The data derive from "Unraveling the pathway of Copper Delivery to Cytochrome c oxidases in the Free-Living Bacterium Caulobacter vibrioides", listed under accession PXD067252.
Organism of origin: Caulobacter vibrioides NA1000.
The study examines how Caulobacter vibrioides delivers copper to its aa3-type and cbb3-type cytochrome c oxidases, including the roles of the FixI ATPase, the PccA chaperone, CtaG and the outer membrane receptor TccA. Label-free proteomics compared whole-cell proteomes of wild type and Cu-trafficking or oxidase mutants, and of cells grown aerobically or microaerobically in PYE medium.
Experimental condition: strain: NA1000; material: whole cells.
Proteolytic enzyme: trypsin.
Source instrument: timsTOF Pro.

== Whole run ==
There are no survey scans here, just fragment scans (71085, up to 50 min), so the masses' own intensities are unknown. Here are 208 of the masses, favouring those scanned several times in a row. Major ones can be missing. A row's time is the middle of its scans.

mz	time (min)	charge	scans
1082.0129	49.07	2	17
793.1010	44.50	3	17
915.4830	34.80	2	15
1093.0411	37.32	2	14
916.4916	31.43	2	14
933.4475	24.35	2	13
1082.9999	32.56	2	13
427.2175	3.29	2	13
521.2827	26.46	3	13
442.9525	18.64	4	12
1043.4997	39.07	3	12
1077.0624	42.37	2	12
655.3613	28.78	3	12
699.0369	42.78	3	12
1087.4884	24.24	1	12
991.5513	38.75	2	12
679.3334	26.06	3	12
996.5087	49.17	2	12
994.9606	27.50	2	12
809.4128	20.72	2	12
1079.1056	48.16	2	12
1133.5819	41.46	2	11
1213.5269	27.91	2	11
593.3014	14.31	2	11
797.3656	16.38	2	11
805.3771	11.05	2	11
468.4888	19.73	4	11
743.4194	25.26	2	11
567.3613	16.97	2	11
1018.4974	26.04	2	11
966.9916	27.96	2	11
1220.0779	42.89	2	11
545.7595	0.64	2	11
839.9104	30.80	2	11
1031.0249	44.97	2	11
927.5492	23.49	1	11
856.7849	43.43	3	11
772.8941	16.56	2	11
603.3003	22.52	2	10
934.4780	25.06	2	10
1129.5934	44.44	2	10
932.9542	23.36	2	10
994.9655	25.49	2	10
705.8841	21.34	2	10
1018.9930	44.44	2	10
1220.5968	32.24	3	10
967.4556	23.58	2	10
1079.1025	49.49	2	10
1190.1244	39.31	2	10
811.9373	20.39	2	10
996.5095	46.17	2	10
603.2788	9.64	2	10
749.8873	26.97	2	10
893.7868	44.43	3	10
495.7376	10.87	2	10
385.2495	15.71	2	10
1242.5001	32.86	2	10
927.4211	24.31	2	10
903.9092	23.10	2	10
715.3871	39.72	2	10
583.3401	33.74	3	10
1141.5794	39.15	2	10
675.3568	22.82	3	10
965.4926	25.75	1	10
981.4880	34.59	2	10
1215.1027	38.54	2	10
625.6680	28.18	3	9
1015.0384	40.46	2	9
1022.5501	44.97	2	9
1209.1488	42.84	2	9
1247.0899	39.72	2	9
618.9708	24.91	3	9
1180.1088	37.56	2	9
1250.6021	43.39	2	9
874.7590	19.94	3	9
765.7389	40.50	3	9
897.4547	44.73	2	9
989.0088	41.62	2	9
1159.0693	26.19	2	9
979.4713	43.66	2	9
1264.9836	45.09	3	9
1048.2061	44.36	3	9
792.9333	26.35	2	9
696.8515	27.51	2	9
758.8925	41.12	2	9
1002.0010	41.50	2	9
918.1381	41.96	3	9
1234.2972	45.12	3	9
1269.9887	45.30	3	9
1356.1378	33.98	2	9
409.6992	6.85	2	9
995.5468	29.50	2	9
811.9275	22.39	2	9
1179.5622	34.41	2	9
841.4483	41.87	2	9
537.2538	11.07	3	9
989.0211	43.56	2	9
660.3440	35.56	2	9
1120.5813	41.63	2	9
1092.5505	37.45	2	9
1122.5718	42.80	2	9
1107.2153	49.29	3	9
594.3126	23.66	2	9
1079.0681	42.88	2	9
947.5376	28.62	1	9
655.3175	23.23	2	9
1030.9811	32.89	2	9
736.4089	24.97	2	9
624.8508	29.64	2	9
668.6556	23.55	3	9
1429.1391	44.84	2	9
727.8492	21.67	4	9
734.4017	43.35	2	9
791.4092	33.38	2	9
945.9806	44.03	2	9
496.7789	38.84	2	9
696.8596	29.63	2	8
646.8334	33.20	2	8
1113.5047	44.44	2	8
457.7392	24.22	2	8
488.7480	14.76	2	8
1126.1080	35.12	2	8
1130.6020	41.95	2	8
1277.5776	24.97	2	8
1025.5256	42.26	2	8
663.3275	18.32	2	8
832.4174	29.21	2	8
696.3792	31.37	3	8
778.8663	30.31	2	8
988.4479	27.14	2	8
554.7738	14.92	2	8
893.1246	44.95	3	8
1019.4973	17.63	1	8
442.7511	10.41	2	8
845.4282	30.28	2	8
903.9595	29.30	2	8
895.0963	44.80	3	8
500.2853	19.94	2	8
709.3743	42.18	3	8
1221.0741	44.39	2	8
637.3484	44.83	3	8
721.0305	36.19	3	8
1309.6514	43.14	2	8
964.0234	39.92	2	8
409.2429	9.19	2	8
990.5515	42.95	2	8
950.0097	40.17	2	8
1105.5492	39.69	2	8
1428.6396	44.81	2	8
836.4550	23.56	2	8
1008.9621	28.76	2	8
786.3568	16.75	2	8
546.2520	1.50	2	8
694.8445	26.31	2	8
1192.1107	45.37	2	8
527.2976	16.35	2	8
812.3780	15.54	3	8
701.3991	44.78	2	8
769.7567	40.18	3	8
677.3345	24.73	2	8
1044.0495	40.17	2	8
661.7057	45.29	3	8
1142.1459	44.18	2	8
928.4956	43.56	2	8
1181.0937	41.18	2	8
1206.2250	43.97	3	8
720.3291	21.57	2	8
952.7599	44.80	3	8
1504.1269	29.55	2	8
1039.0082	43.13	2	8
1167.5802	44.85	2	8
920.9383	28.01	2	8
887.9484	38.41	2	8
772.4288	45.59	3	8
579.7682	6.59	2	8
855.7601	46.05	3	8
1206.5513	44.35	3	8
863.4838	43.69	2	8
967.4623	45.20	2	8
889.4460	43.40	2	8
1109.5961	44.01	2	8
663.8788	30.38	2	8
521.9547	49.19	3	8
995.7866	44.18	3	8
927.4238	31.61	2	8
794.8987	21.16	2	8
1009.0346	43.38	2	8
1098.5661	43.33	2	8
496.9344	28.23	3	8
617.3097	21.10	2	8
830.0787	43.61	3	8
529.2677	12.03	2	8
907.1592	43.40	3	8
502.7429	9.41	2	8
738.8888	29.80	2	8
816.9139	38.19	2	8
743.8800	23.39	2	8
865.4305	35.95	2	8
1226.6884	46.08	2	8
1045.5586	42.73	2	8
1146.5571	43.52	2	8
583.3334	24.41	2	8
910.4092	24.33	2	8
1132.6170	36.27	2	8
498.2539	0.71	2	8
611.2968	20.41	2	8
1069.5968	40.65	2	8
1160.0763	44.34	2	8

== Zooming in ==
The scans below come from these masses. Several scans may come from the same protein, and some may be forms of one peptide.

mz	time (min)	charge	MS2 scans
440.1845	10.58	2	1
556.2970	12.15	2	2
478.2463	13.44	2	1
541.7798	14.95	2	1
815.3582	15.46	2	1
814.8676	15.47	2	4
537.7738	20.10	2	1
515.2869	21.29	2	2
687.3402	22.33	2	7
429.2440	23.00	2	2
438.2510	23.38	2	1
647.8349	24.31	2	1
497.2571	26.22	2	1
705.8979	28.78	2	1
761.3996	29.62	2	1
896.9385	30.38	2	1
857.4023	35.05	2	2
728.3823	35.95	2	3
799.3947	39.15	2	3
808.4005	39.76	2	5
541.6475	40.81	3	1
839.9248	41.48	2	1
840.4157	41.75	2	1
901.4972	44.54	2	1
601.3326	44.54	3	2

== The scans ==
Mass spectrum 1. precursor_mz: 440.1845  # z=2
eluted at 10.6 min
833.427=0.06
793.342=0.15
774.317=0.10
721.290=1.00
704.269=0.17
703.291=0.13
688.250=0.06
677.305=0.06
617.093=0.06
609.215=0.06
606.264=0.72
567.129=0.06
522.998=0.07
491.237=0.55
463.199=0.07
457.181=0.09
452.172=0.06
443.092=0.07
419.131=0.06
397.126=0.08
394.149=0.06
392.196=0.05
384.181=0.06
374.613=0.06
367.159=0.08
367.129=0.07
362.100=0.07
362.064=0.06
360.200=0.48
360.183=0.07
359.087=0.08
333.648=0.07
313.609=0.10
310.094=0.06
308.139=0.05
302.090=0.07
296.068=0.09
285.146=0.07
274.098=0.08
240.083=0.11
Peak assignments: 360.200 -> y3+; 491.237 -> y4+; 606.264 -> y5+; 721.290 -> y6+; 274.098 -> b3+; 704.269 -> y6-NH3+; 774.317 -> y7-H2O+; 362.100 -> internal DDM
Plausible peptides:
- SADDMQGR, 98%
Protein: Aminopeptidase (CCNA_02588, A0A0H3CB14)

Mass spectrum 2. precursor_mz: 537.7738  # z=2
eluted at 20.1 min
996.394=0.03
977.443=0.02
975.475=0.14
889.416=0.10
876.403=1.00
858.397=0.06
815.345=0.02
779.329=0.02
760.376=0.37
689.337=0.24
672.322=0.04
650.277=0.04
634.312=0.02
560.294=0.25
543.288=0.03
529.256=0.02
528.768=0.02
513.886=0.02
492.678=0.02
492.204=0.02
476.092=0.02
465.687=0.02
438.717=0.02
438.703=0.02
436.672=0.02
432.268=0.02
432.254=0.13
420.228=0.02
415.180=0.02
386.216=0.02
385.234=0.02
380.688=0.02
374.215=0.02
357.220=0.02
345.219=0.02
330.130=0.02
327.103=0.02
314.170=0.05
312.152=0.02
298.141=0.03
Peak assignments: 345.219 -> y3+; 432.254 -> y4+; 876.403 -> y8+; 438.703 -> y8++; 975.475 -> y9+; 314.170 -> b3+; 543.288 -> y5-H2O+; 672.322 -> y6-H2O+; 858.397 -> y8-H2O+; 528.768 -> prec-H2O++; 529.256 -> prec-NH3++; 330.130 -> internal AEE; 415.180 -> internal VDAE
Plausible peptides:
- VVDAEESGLR, 99%
Protein: Aminopeptidase (CCNA_02588, A0A0H3CB14)

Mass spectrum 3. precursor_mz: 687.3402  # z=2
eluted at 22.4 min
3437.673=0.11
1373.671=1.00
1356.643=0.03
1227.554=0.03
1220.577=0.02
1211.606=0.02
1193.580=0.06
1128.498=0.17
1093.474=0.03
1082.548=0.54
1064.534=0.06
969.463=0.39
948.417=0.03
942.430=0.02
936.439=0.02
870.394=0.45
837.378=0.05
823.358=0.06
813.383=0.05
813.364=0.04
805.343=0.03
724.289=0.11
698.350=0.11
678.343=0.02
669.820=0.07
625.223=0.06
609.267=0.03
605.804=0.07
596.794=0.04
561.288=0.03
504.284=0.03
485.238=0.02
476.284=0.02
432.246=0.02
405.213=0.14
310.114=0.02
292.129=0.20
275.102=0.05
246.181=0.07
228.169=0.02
Peak assignments: 246.181 -> y2+; 432.246 -> y4+; 561.288 -> y5+; 698.350 -> y6+; 870.394 -> y8+; 969.463 -> y9+; 485.238 -> y9++; 1082.548 -> y10+; 605.804 -> y11++; 292.129 -> b2+; 405.213 -> b3+; 504.284 -> b4+; 813.383 -> b7+; 942.430 -> b8+; 1128.498 -> b10+; 1227.554 -> b11+; 228.169 -> y2-H2O+; 1064.534 -> y10-H2O+; 1193.580 -> y11-NH3+; 275.102 -> b2-NH3+; 476.284 -> a4+; 1373.671 -> prec+; 310.114 -> internal GDH
Plausible peptides:
- YQIVGDHEADVK, 99%
Protein: Transcription elongation factor GreA (greA, B8H1V7)

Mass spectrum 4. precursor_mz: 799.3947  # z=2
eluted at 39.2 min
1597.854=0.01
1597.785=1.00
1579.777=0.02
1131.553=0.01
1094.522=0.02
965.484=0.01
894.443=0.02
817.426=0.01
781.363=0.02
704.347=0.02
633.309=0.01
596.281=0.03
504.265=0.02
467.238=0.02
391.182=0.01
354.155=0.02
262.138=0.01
Peak assignments: -
Plausible peptides: none found

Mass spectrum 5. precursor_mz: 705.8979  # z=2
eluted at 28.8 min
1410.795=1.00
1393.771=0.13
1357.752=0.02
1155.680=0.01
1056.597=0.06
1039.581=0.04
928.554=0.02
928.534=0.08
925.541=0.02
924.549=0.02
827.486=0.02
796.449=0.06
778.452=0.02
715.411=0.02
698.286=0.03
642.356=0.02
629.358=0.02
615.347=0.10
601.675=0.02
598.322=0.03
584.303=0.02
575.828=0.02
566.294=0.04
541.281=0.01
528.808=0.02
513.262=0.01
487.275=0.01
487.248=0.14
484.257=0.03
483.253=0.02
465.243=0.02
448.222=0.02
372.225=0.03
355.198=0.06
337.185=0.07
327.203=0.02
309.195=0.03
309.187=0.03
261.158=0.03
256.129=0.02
Peak assignments: 261.158 -> y2+; 487.248 -> y4+; 615.347 -> y5+; 827.486 -> y7+; 928.554 -> y8+; 1056.597 -> y9+; 528.808 -> y9++; 1155.680 -> y10+; 256.129 -> b3+; 355.198 -> b4+; 483.253 -> b5+; 584.303 -> b6+; 796.449 -> b8+; 924.549 -> b9+; 575.828 -> b11++; 598.322 -> y5-NH3+; 1039.581 -> y9-NH3+; 337.185 -> b4-H2O+; 465.243 -> b5-H2O+; 566.294 -> b6-H2O+; 778.452 -> b8-H2O+; 327.203 -> a4+; 1410.795 -> prec+
Plausible peptides:
- PGTVQTLVKPENK, 99%
Protein: Fasciclin domain cell surface protein (CCNA_00419, A0A0H3C6U7)

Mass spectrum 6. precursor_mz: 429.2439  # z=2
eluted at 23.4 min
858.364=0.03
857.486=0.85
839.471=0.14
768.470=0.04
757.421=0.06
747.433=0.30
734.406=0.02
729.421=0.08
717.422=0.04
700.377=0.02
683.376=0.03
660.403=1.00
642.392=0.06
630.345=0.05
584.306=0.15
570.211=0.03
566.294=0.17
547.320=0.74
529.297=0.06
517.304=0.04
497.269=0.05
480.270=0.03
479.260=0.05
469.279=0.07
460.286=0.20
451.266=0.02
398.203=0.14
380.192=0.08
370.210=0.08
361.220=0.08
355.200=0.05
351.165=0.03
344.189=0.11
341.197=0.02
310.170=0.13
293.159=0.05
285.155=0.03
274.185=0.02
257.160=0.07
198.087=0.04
Peak assignments: 274.185 -> y2+; 361.220 -> y3+; 460.286 -> y4+; 547.320 -> y5+; 660.403 -> y6+; 729.421 -> y7+; 198.087 -> b2+; 398.203 -> b4+; 497.269 -> b5+; 584.306 -> b6+; 683.376 -> b7+; 257.160 -> y2-NH3+; 344.189 -> y3-NH3+; 642.392 -> y6-H2O+; 293.159 -> b3-H2O+; 380.192 -> b4-H2O+; 479.260 -> b5-H2O+; 566.294 -> b6-H2O+; 370.210 -> a4+; 469.279 -> a5+; 857.486 -> prec+
Plausible peptides:
- QS[-18.0106]LSVSVR, 75%
Protein: Zn-dependent protease family protein (CCNA_00311, A0A0H3C495), if the peptide is right

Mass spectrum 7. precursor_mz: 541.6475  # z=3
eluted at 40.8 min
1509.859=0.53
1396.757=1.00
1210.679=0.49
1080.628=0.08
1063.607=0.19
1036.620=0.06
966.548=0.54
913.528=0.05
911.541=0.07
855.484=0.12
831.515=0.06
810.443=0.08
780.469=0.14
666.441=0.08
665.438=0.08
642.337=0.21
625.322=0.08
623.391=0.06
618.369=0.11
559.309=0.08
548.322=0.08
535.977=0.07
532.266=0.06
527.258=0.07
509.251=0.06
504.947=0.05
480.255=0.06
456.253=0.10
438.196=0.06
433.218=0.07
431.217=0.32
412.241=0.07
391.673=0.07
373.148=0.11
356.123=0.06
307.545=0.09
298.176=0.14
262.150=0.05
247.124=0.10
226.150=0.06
Peak assignments: 247.124 -> y2+; 431.217 -> y4+; 559.309 -> y5+; 911.541 -> y8+; 548.322 -> y10++; 1210.679 -> y11+; 1396.757 -> y12+; 1509.859 -> y13+; 535.977 -> prec-NH3+++; 298.176 -> internal PSI; 373.148 -> internal WDA; 456.253 -> internal DALR
Plausible peptides:
- LLWDALRPVKPSID, 99%
Protein: Glucose-6-phosphate isomerase (pgi, B8GY92)

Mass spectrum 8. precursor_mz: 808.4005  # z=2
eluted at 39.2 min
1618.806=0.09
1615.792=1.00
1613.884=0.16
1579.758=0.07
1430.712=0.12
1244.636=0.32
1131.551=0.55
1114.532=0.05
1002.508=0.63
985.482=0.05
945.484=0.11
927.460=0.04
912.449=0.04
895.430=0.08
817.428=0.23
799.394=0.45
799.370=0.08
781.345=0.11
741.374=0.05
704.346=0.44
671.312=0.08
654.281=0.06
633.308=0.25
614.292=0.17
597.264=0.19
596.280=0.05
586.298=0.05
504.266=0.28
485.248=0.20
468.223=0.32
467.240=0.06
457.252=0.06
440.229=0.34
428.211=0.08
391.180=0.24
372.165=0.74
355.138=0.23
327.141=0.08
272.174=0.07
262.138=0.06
Peak assignments: 262.138 -> y2+; 391.180 -> y3+; 504.266 -> y4+; 633.308 -> y5+; 704.346 -> y6+; 817.428 -> y7+; 945.484 -> y8+; 1002.508 -> y9+; 1131.551 -> y10+; 1244.636 -> y11+; 1430.712 -> y12+; 372.165 -> b3+; 485.248 -> b4+; 614.292 -> b5+; 671.312 -> b6+; 799.370 -> b7+; 912.449 -> b8+; 985.482 -> y9-NH3+; 1114.532 -> y10-NH3+; 355.138 -> b3-NH3+; 467.240 -> b4-H2O+; 468.223 -> b4-NH3+; 596.280 -> b5-H2O+; 597.264 -> b5-NH3+; 654.281 -> b6-NH3+; 895.430 -> b8-NH3+; 457.252 -> a4+; 586.298 -> a5+; 799.394 -> prec-H2O++; 1615.792 -> prec+; 428.211 -> internal IEGQ
Plausible peptides:
- QGWIEGQIAEIEDK, 99%
Protein: Transcription elongation factor GreA (greA, B8H1V7)

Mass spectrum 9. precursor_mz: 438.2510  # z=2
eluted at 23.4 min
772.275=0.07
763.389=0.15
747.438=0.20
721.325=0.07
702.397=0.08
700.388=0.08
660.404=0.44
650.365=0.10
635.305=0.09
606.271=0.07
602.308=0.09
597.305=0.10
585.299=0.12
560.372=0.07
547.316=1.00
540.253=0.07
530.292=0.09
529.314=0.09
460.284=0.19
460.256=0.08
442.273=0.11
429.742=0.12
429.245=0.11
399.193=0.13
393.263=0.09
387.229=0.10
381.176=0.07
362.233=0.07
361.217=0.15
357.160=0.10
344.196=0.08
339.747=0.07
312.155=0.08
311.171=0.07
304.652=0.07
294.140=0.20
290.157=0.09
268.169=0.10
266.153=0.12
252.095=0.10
Peak assignments: 361.217 -> y3+; 460.284 -> y4+; 547.316 -> y5+; 660.404 -> y6+; 747.438 -> y7+; 602.308 -> b6+; 344.196 -> y3-NH3+; 442.273 -> y4-H2O+; 529.314 -> y5-H2O+; 530.292 -> y5-NH3+; 311.171 -> b3-H2O+; 312.155 -> b3-NH3+; 399.193 -> b4-NH3+; 429.245 -> prec-H2O++; 429.742 -> prec-NH3++
Plausible peptides:
- QSLSVSVR, 99%
Protein: Zn-dependent protease family protein (CCNA_00311, A0A0H3C495)

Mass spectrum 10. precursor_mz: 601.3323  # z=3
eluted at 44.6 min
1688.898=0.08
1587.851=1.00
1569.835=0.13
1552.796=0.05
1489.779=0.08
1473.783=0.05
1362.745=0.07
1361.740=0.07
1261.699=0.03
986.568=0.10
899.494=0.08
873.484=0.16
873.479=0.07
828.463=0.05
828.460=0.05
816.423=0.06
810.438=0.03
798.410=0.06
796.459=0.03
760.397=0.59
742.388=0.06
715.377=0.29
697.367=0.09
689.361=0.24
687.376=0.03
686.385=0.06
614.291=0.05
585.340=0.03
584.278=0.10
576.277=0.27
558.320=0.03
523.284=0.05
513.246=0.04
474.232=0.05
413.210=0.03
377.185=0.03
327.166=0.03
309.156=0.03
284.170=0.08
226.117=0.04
Peak assignments: 284.170 -> y2+; 413.210 -> y3+; 576.277 -> y4+; 689.361 -> y5+; 760.397 -> y6+; 873.484 -> y7+; 986.568 -> y8+; 1261.699 -> y11+; 1362.745 -> y12+; 1587.851 -> y14+; 1688.898 -> y15+; 816.423 -> b8+; 742.388 -> y6-H2O+; 1473.783 -> y13-NH3+; 1569.835 -> y14-H2O+; 523.284 -> b5-H2O+; 798.410 -> b8-H2O+; 226.117 -> internal PQ; 309.156 -> internal TPQ-H2O; 327.166 -> internal TPQ; 474.232 -> internal PQTF
Plausible peptides:
- LTPQTFGALIALYEHK, 99%
Protein: Glucose-6-phosphate isomerase (pgi, B8GY92)

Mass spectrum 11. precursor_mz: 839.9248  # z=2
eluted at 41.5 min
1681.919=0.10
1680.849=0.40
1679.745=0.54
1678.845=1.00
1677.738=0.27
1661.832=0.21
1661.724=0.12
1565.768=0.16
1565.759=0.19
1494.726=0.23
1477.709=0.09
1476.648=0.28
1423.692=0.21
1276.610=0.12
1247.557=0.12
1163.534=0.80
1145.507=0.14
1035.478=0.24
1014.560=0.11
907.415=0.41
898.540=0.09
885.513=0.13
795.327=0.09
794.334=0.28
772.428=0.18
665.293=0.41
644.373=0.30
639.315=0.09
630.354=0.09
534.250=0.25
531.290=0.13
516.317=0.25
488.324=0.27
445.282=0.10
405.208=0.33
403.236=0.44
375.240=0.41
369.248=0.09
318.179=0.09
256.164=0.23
Peak assignments: 318.179 -> y3+; 405.208 -> y4+; 534.250 -> y5+; 665.293 -> y6+; 794.334 -> y7+; 907.415 -> y8+; 1035.478 -> y9+; 1163.534 -> y10+; 1276.610 -> y11+; 1423.692 -> y12+; 1494.726 -> y13+; 1565.759 -> y14+; 256.164 -> b3+; 403.236 -> b4+; 516.317 -> b5+; 644.373 -> b6+; 772.428 -> b7+; 885.513 -> b8+; 1014.560 -> b9+; 1477.709 -> y13-NH3+; 375.240 -> a4+; 488.324 -> a5+; 1678.845 -> prec+
Plausible peptides:
- LAAFLQQLEMESNGK, 99%
Protein: Glucose-6-phosphate isomerase (pgi, B8GY92)

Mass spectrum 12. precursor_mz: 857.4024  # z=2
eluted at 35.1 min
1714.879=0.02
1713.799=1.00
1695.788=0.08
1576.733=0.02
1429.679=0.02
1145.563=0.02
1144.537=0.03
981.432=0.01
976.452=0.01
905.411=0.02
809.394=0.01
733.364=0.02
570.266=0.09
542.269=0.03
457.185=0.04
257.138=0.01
Peak assignments: 733.364 -> y7+; 905.411 -> y9+; 976.452 -> y10+; 1144.537 -> y12+; 1429.679 -> y15+; 1576.733 -> y16+; 457.185 -> b4+; 570.266 -> b5+; 809.394 -> b8+; 981.432 -> b10+; 257.138 -> a2+; 542.269 -> a5+; 1713.799 -> prec+
Plausible peptides:
- HFGDLPAAGDIGMEAGR, 90%
Protein: Zn-dependent protease family protein (CCNA_00311, A0A0H3C495)

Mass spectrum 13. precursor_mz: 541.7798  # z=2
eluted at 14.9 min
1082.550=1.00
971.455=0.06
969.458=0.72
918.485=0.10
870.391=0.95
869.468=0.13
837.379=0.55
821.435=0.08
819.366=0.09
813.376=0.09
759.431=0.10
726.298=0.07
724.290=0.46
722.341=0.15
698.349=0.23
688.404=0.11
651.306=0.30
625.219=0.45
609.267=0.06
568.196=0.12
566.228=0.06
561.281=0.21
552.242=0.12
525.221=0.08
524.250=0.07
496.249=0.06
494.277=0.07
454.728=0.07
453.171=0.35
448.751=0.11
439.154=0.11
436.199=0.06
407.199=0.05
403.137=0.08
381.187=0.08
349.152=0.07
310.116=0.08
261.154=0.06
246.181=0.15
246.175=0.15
Compared with scan 3, this peptide measures about 291.12 Da lighter. Recurring here: that scan's y2+, y5+, y6+, y8+ and y9+. Shifted by that mass: that scan's b8+ to 651.306 (b6+ here), b10+ to 837.379 (b8+ here).
Peak assignments: 246.181 -> y2+; 561.281 -> y5+; 698.349 -> y6+; 813.376 -> y7+; 870.391 -> y8+; 969.458 -> y9+; 651.306 -> b6+; 722.341 -> b7+; 837.379 -> b8+; 819.366 -> b8-H2O+; 1082.550 -> prec+; 439.154 -> internal GDHE; 453.171 -> internal DHEA
Plausible peptides:
- IVGDHEADVK, 99%
Protein: Transcription elongation factor GreA (greA, B8H1V7)

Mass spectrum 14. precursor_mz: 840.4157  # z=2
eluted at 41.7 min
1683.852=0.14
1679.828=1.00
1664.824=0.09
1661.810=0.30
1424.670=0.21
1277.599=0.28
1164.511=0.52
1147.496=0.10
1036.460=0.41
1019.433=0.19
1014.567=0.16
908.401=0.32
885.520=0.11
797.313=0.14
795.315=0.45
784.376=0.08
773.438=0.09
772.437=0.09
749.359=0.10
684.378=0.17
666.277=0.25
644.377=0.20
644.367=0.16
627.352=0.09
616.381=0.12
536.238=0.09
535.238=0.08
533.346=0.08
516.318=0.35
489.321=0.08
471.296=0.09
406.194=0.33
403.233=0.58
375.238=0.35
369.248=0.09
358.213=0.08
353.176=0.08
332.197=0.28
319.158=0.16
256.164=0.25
Relative to scan 11, this peptide measures about 0.98 Da heavier. Shared peaks include scan 11's b3+, b4+, b5+, b6+, b7+, b8+ and b9+. Shifted by that mass: scan 11's y3+ to 319.158, y4+ to 406.194, y5+ to 535.238, y6+ to 666.277, y7+ to 795.315.
Peak assignments: 319.158 -> y3+; 406.194 -> y4+; 535.238 -> y5+; 666.277 -> y6+; 795.315 -> y7+; 908.401 -> y8+; 1036.460 -> y9+; 1164.511 -> y10+; 1277.599 -> y11+; 1424.670 -> y12+; 256.164 -> b3+; 403.233 -> b4+; 516.318 -> b5+; 644.377 -> b6+; 772.437 -> b7+; 885.520 -> b8+; 1014.567 -> b9+; 1019.433 -> y9-NH3+; 1147.496 -> y10-NH3+; 627.352 -> b6-NH3+; 375.238 -> a4+; 616.381 -> a6+; 1679.828 -> prec+; 332.197 -> internal AFL
Plausible peptides:
- LAAFLQQLEMESN[+0.9840]GK, 95%
Protein: Glucose-6-phosphate isomerase (pgi, B8GY92)

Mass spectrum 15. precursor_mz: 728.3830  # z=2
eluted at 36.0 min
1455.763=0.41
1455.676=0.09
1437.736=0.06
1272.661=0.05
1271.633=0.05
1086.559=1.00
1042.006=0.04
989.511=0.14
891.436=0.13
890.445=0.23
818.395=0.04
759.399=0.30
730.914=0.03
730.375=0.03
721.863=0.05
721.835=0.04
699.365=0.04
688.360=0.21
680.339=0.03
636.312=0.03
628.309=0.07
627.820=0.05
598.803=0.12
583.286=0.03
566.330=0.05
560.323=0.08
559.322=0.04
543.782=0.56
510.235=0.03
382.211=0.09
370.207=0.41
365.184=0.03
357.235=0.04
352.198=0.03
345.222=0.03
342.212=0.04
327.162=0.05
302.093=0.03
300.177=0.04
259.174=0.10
Peak assignments: 345.222 -> y3+; 559.322 -> y5+; 688.360 -> y6+; 759.399 -> y7+; 890.445 -> y8+; 989.511 -> y9+; 1086.559 -> y10+; 543.782 -> y10++; 1271.633 -> y12+; 636.312 -> y12++; 370.207 -> b4+; 566.330 -> b6+; 598.803 -> y11-H2O++; 627.820 -> y12-NH3++; 352.198 -> b4-H2O+; 680.339 -> b7-NH3+; 342.212 -> a4+; 1455.763 -> prec+
Plausible peptides:
- ALGQPVMAEVDAVR, 99%
Protein: Glucose-6-phosphate isomerase (pgi, B8GY92)

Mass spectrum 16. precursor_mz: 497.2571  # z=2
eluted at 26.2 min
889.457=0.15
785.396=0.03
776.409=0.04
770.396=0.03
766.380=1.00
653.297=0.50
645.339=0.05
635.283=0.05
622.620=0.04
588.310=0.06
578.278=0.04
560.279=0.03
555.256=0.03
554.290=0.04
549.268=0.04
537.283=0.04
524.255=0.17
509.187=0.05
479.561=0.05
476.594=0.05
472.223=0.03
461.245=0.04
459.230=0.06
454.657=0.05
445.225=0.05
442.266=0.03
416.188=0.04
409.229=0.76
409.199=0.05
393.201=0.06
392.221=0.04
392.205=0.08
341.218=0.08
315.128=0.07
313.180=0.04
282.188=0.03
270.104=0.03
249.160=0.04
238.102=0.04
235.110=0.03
Peak assignments: 409.229 -> y3+; 524.255 -> y4+; 653.297 -> y5+; 766.380 -> y6+; 341.218 -> b3+; 392.205 -> y3-NH3+; 635.283 -> y5-H2O+
Plausible peptides:
- NLLEDPHR, 99%
Protein: Zn-dependent protease family protein (CCNA_00311, A0A0H3C495)

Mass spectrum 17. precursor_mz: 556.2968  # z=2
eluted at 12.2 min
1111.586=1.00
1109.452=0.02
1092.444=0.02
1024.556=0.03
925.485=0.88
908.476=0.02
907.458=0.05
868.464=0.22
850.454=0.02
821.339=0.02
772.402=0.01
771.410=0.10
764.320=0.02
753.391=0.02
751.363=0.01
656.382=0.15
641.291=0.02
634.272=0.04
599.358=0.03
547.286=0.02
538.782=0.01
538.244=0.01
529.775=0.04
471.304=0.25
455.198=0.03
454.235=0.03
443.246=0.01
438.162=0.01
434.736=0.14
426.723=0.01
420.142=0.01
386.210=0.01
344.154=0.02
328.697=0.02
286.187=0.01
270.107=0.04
Peak assignments: 471.304 -> y4+; 599.358 -> y5+; 656.382 -> y6+; 328.697 -> y6++; 771.410 -> y7+; 386.210 -> y7++; 868.464 -> y8+; 434.736 -> y8++; 925.485 -> y9+; 1024.556 -> y10+; 641.291 -> b7+; 286.187 -> y2-NH3+; 753.391 -> y7-H2O+; 850.454 -> y8-H2O+; 454.235 -> y9-H2O++; 547.286 -> prec-H2O++; 1111.586 -> prec+; 270.107 -> internal GPD
Plausible peptides:
- SVGPDGQPAKR, 99%
Protein: Glucose-6-phosphate isomerase (pgi, B8GY92)

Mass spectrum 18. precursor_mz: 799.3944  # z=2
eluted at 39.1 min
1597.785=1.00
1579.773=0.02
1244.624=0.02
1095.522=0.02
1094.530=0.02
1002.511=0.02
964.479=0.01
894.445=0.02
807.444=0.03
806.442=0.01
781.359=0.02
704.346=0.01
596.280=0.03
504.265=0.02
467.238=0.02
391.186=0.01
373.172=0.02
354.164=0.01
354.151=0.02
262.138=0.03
Peak assignments: 262.138 -> y2+; 391.186 -> y3+; 504.265 -> y4+; 704.346 -> y6+; 1002.511 -> y9+; 596.280 -> b5+; 781.359 -> b7+; 894.445 -> b8+; 1094.530 -> b10+; 373.172 -> y3-H2O+; 1095.522 -> y10-H2O+; 354.151 -> b3-H2O+; 467.238 -> b4-H2O+; 1597.785 -> prec+
Plausible peptides:
- QGWIE[-18.0106]GQIAEIEDK, 35%
Protein: Transcription elongation factor GreA (greA, B8H1V7), if the peptide is right

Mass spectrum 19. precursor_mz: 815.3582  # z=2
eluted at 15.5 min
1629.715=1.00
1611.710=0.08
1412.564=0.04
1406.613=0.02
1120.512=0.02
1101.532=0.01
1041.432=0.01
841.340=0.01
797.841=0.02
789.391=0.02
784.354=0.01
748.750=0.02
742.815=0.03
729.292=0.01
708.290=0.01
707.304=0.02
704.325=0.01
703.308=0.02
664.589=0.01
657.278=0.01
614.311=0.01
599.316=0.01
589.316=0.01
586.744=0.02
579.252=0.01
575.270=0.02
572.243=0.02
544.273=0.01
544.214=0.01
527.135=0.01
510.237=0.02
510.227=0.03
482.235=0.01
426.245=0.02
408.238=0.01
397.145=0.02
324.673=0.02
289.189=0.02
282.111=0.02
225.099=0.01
Peak assignments: 289.189 -> y3+; 426.245 -> y4+; 589.316 -> y5+; 789.391 -> y7+; 1120.512 -> y10+; 703.308 -> y13++; 225.099 -> b2+; 397.145 -> b4+; 510.227 -> b5+; 841.340 -> b8+; 1041.432 -> b10+; 1412.564 -> b13+; 408.238 -> y4-H2O+; 579.252 -> b6-H2O+; 708.290 -> b7-H2O+; 482.235 -> a5+; 1629.715 -> prec+
Plausible peptides:
- SHGDLSEN[+0.9840]AEYHAAK, 99%
Protein: Transcription elongation factor GreA (greA, B8H1V7)

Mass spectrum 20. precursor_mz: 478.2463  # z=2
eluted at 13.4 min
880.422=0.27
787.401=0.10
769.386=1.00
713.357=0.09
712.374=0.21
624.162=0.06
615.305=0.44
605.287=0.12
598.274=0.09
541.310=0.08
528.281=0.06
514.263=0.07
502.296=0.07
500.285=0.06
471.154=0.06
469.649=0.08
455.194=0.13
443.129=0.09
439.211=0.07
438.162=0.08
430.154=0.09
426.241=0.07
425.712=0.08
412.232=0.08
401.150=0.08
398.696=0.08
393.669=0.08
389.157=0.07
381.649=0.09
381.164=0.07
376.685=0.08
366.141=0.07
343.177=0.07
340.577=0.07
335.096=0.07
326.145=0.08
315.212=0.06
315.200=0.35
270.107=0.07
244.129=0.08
Against scan 17, the neutral mass is about 156.10 Da lighter. Shifted by that mass: scan 17's y4+ to 315.200 (y3+ here), y6+ to 500.285 (y5+ here), y7+ to 615.305 (y6+ here), y8+ to 712.374 (y7+ here), y9+ to 769.386 (y8+ here).
Peak assignments: 315.200 -> y3+; 500.285 -> y5+; 615.305 -> y6+; 712.374 -> y7+; 769.386 -> y8+; 244.129 -> b3+; 426.241 -> y4-NH3+; 598.274 -> y6-NH3+; 376.685 -> y8-NH3++; 270.107 -> internal GPD
Plausible peptides:
- SVGPDGQPAK, 99%
Protein: Glucose-6-phosphate isomerase (pgi, B8GY92)

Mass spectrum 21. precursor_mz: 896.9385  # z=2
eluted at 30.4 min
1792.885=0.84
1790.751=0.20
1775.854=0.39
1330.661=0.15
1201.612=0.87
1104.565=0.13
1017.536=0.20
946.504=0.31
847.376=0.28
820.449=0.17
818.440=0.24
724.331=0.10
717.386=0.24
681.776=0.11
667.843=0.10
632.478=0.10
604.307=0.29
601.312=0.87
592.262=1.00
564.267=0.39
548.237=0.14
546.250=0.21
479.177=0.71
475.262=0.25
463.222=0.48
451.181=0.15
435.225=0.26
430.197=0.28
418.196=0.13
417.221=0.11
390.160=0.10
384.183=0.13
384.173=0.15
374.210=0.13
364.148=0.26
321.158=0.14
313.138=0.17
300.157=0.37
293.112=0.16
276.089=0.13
Peak assignments: 374.210 -> y3+; 475.262 -> y4+; 604.307 -> y5+; 717.386 -> y6+; 818.440 -> y7+; 946.504 -> y8+; 1017.536 -> y9+; 1104.565 -> y10+; 1201.612 -> y11+; 601.312 -> y11++; 1330.661 -> y12+; 300.157 -> b3+; 463.222 -> b4+; 592.262 -> b5+; 847.376 -> b8+; 435.225 -> a4+; 564.267 -> a5+; 293.112 -> internal YE; 364.148 -> internal AYE; 430.197 -> internal ETQA; 479.177 -> internal DAYE
Plausible peptides:
- IDAYEPSAQTLETQAR, 99%
Protein: Zn-dependent protease family protein (CCNA_00311, A0A0H3C495)

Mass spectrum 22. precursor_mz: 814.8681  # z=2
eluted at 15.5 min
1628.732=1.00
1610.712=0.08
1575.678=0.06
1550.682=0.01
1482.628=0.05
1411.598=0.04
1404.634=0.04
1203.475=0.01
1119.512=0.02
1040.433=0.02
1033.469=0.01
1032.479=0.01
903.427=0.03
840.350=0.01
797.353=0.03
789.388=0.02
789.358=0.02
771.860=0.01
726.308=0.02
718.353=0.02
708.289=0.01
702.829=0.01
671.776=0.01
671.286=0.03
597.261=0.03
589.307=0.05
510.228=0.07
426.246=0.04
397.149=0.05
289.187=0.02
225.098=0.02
Relative to scan 19, the neutral mass is about 0.98 Da lighter. The peaks in common include scan 19's b2+, b4+, b5+, y3+, y4+, y5+ and y7+. Shifted by that mass, divided by the ion's charge: that scan's b8+ to 840.350, b10+ to 1040.433, b13+ to 1411.598, y10+ to 1119.512, y13++ to 702.829.
Peak assignments: 289.187 -> y3+; 426.246 -> y4+; 589.307 -> y5+; 718.353 -> y6+; 789.388 -> y7+; 903.427 -> y8+; 1032.479 -> y9+; 1119.512 -> y10+; 1404.634 -> y13+; 702.829 -> y13++; 225.098 -> b2+; 397.149 -> b4+; 510.228 -> b5+; 597.261 -> b6+; 726.308 -> b7+; 840.350 -> b8+; 1040.433 -> b10+; 1203.475 -> b11+; 1411.598 -> b13+; 1482.628 -> b14+; 708.289 -> b7-H2O+; 1628.732 -> prec+
Plausible peptides:
- SHGDLSENAEYHAAK, 99%
Protein: Transcription elongation factor GreA (greA, B8H1V7)

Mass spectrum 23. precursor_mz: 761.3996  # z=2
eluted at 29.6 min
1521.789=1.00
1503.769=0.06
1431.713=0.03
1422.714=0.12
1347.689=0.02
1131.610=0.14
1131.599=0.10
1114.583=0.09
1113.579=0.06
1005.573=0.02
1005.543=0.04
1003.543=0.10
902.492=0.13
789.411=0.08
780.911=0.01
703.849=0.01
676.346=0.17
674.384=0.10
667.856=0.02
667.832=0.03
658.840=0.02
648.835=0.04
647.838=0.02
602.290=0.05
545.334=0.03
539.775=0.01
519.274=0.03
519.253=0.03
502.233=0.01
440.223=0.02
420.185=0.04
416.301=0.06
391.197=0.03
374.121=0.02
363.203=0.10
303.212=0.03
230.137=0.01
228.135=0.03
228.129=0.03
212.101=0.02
Peak assignments: 303.212 -> y2+; 416.301 -> y3+; 545.334 -> y4+; 674.384 -> y5+; 789.411 -> y6+; 902.492 -> y7+; 1003.543 -> y8+; 1131.599 -> y9+; 647.838 -> y10++; 676.346 -> y11++; 1422.714 -> y12+; 228.135 -> b3+; 391.197 -> b4+; 519.253 -> b5+; 1347.689 -> b12+; 1113.579 -> y9-H2O+; 1114.583 -> y9-NH3+; 667.832 -> y11-NH3++; 502.233 -> b5-NH3+; 602.290 -> b6-H2O+; 363.203 -> a4+; 1521.789 -> prec+; 374.121 -> internal DEE; 420.185 -> internal AGYQ
Plausible peptides:
- VAGYQTLDEELKR, 99%
Protein: Transcription elongation factor GreA (greA, B8H1V7)

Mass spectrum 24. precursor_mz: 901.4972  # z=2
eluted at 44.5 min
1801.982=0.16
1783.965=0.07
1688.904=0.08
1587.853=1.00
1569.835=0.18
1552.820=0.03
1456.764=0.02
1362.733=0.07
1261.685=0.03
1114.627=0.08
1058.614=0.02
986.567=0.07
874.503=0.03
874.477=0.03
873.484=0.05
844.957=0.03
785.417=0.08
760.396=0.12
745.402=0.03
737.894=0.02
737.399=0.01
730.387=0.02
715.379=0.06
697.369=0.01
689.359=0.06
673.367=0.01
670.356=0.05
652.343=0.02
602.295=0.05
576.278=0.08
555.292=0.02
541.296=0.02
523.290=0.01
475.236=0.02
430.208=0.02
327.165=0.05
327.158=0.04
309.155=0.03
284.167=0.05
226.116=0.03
The same neutral mass as scan 10, in a different charge state and at about the same time. The peaks in common include that scan's y5+, y6+, y7+, y8+, y11+, y12+, y14+ and y15+.
Peak assignments: 284.167 -> y2+; 576.278 -> y4+; 689.359 -> y5+; 760.396 -> y6+; 873.484 -> y7+; 986.567 -> y8+; 1114.627 -> y10+; 1261.685 -> y11+; 1362.733 -> y12+; 1587.853 -> y14+; 1688.904 -> y15+; 844.957 -> y15++; 541.296 -> b5+; 745.402 -> b7+; 673.367 -> y12-NH3++; 737.399 -> y13-NH3++; 1569.835 -> y14-H2O+; 785.417 -> y14-H2O++; 523.290 -> b5-H2O+; 670.356 -> b6-H2O+; 1801.982 -> prec+; 226.116 -> internal PQ; 309.155 -> internal TPQ-H2O; 327.165 -> internal TPQ; 602.295 -> internal PQTFGA; 737.894 -> y13-NH3++ M+1
Plausible peptides:
- LTPQTFGALIALYEHK, 99%
Protein: Glucose-6-phosphate isomerase (pgi, B8GY92)

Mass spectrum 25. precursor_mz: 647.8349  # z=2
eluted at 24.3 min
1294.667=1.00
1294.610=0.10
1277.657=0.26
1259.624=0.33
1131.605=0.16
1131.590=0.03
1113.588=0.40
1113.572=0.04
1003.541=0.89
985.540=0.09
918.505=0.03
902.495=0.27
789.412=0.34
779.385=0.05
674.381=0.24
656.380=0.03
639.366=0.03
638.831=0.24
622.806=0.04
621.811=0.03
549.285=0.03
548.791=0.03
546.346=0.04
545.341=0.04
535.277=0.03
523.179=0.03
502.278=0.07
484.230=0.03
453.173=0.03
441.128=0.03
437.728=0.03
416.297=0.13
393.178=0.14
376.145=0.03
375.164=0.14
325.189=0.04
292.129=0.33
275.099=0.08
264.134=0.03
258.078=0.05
Relative to scan 23, the neutral mass is about 227.13 Da lighter. The peaks in common include scan 23's y3+, y4+, y5+, y6+, y7+, y8+ and y9+. Shifted by that mass: scan 23's b5+ to 292.129 (b2+ here).
Peak assignments: 416.297 -> y3+; 545.341 -> y4+; 674.381 -> y5+; 789.412 -> y6+; 902.495 -> y7+; 1003.541 -> y8+; 502.278 -> y8++; 1131.605 -> y9+; 292.129 -> b2+; 393.178 -> b3+; 656.380 -> y5-H2O+; 985.540 -> y8-H2O+; 1113.588 -> y9-H2O+; 275.099 -> b2-NH3+; 375.164 -> b3-H2O+; 376.145 -> b3-NH3+; 264.134 -> a2+; 638.831 -> prec-H2O++; 1294.667 -> prec+
Plausible peptides:
- YQTLDEELKR, 99%
Protein: Transcription elongation factor GreA (greA, B8H1V7)

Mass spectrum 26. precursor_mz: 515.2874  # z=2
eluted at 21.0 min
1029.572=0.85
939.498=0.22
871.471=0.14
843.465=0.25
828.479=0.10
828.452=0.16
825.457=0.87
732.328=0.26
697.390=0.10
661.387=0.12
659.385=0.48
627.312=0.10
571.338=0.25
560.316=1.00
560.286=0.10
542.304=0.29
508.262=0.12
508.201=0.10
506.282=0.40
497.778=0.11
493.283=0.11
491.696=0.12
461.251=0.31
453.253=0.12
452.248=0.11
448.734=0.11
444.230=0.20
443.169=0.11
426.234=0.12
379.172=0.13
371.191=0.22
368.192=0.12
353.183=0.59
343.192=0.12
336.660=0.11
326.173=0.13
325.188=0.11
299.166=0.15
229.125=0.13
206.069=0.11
Peak assignments: 461.251 -> y4+; 560.316 -> y5+; 659.385 -> y6+; 843.465 -> y8+; 371.191 -> b4+; 697.390 -> b7+; 542.304 -> y5-H2O+; 825.457 -> y8-H2O+; 353.183 -> b4-H2O+; 452.248 -> b5-H2O+; 506.282 -> prec-H2O++; 1029.572 -> prec+
Plausible peptides:
- SVT[-18.0106]TVVQASR, 45%
- SVTT[-18.0106]VVQASR, 45%
The peaks do not settle the modification site.
Protein: Aminopeptidase (CCNA_02588, A0A0H3CB14)

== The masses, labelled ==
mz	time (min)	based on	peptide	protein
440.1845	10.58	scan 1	SADDMQGR	Aminopeptidase (A0A0H3CB14)
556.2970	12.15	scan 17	SVGPDGQPAKR	pgi
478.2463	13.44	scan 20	SVGPDGQPAK	pgi
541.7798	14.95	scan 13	IVGDHEADVK	greA
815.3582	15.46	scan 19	SHGDLSEN[+0.9840]AEYHAAK	greA
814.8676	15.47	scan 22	SHGDLSENAEYHAAK	greA
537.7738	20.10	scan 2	VVDAEESGLR	Aminopeptidase (A0A0H3CB14)
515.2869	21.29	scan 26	SVT[-18.0106]TVVQASR (site uncertain)	Aminopeptidase (A0A0H3CB14)
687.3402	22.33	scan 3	YQIVGDHEADVK	greA
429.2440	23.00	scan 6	QS[-18.0106]LSVSVR (uncertain)	Zn-dependent protease family protein (A0A0H3C495), if the peptide is right
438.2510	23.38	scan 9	QSLSVSVR	Zn-dependent protease family protein (A0A0H3C495)
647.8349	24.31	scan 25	YQTLDEELKR	greA
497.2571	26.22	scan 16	NLLEDPHR	Zn-dependent protease family protein (A0A0H3C495)
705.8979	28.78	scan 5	PGTVQTLVKPENK	Fasciclin domain cell surface protein (A0A0H3C6U7)
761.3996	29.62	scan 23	VAGYQTLDEELKR	greA
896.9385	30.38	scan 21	IDAYEPSAQTLETQAR	Zn-dependent protease family protein (A0A0H3C495)
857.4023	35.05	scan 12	HFGDLPAAGDIGMEAGR	Zn-dependent protease family protein (A0A0H3C495)
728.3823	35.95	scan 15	ALGQPVMAEVDAVR	pgi
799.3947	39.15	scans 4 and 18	QGWIE[-18.0106]GQIAEIEDK (only a guess)	greA, if the peptide is right
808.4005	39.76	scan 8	QGWIEGQIAEIEDK	greA
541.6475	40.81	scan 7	LLWDALRPVKPSID	pgi
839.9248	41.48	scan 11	LAAFLQQLEMESNGK	pgi
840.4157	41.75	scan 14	LAAFLQQLEMESN[+0.9840]GK	pgi
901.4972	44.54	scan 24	LTPQTFGALIALYEHK	pgi
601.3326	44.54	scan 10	LTPQTFGALIALYEHK	pgi

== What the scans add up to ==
- Scans 1, 2 and 26: 3 peptides of Aminopeptidase (CCNA_02588, A0A0H3CB14). These scans cover residues 38-45, 157-166 and 285-294 of its 309 residues.
- Scans 3, 8, 13, 19, 22, 23 and 25: 6 peptides of Transcription elongation factor GreA (greA, B8H1V7). These scans cover residues 8-20, 38-52, 55-68 and 104-115 of its 157 residues. Scan 18 may belong here too.
- Scans 7, 10, 11, 14, 15, 17, 20 and 24: 6 peptides of Glucose-6-phosphate isomerase (pgi, B8GY92). These scans cover residues 106-119, 159-172, 339-364 and 471-486 of its 539 residues.
- Scans 9, 12, 16 and 21: 4 peptides of Zn-dependent protease family protein (CCNA_00311, A0A0H3C495). These scans cover residues 29-36, 113-128, 197-213 and 275-282 of its 443 residues. Scan 6 may belong here too.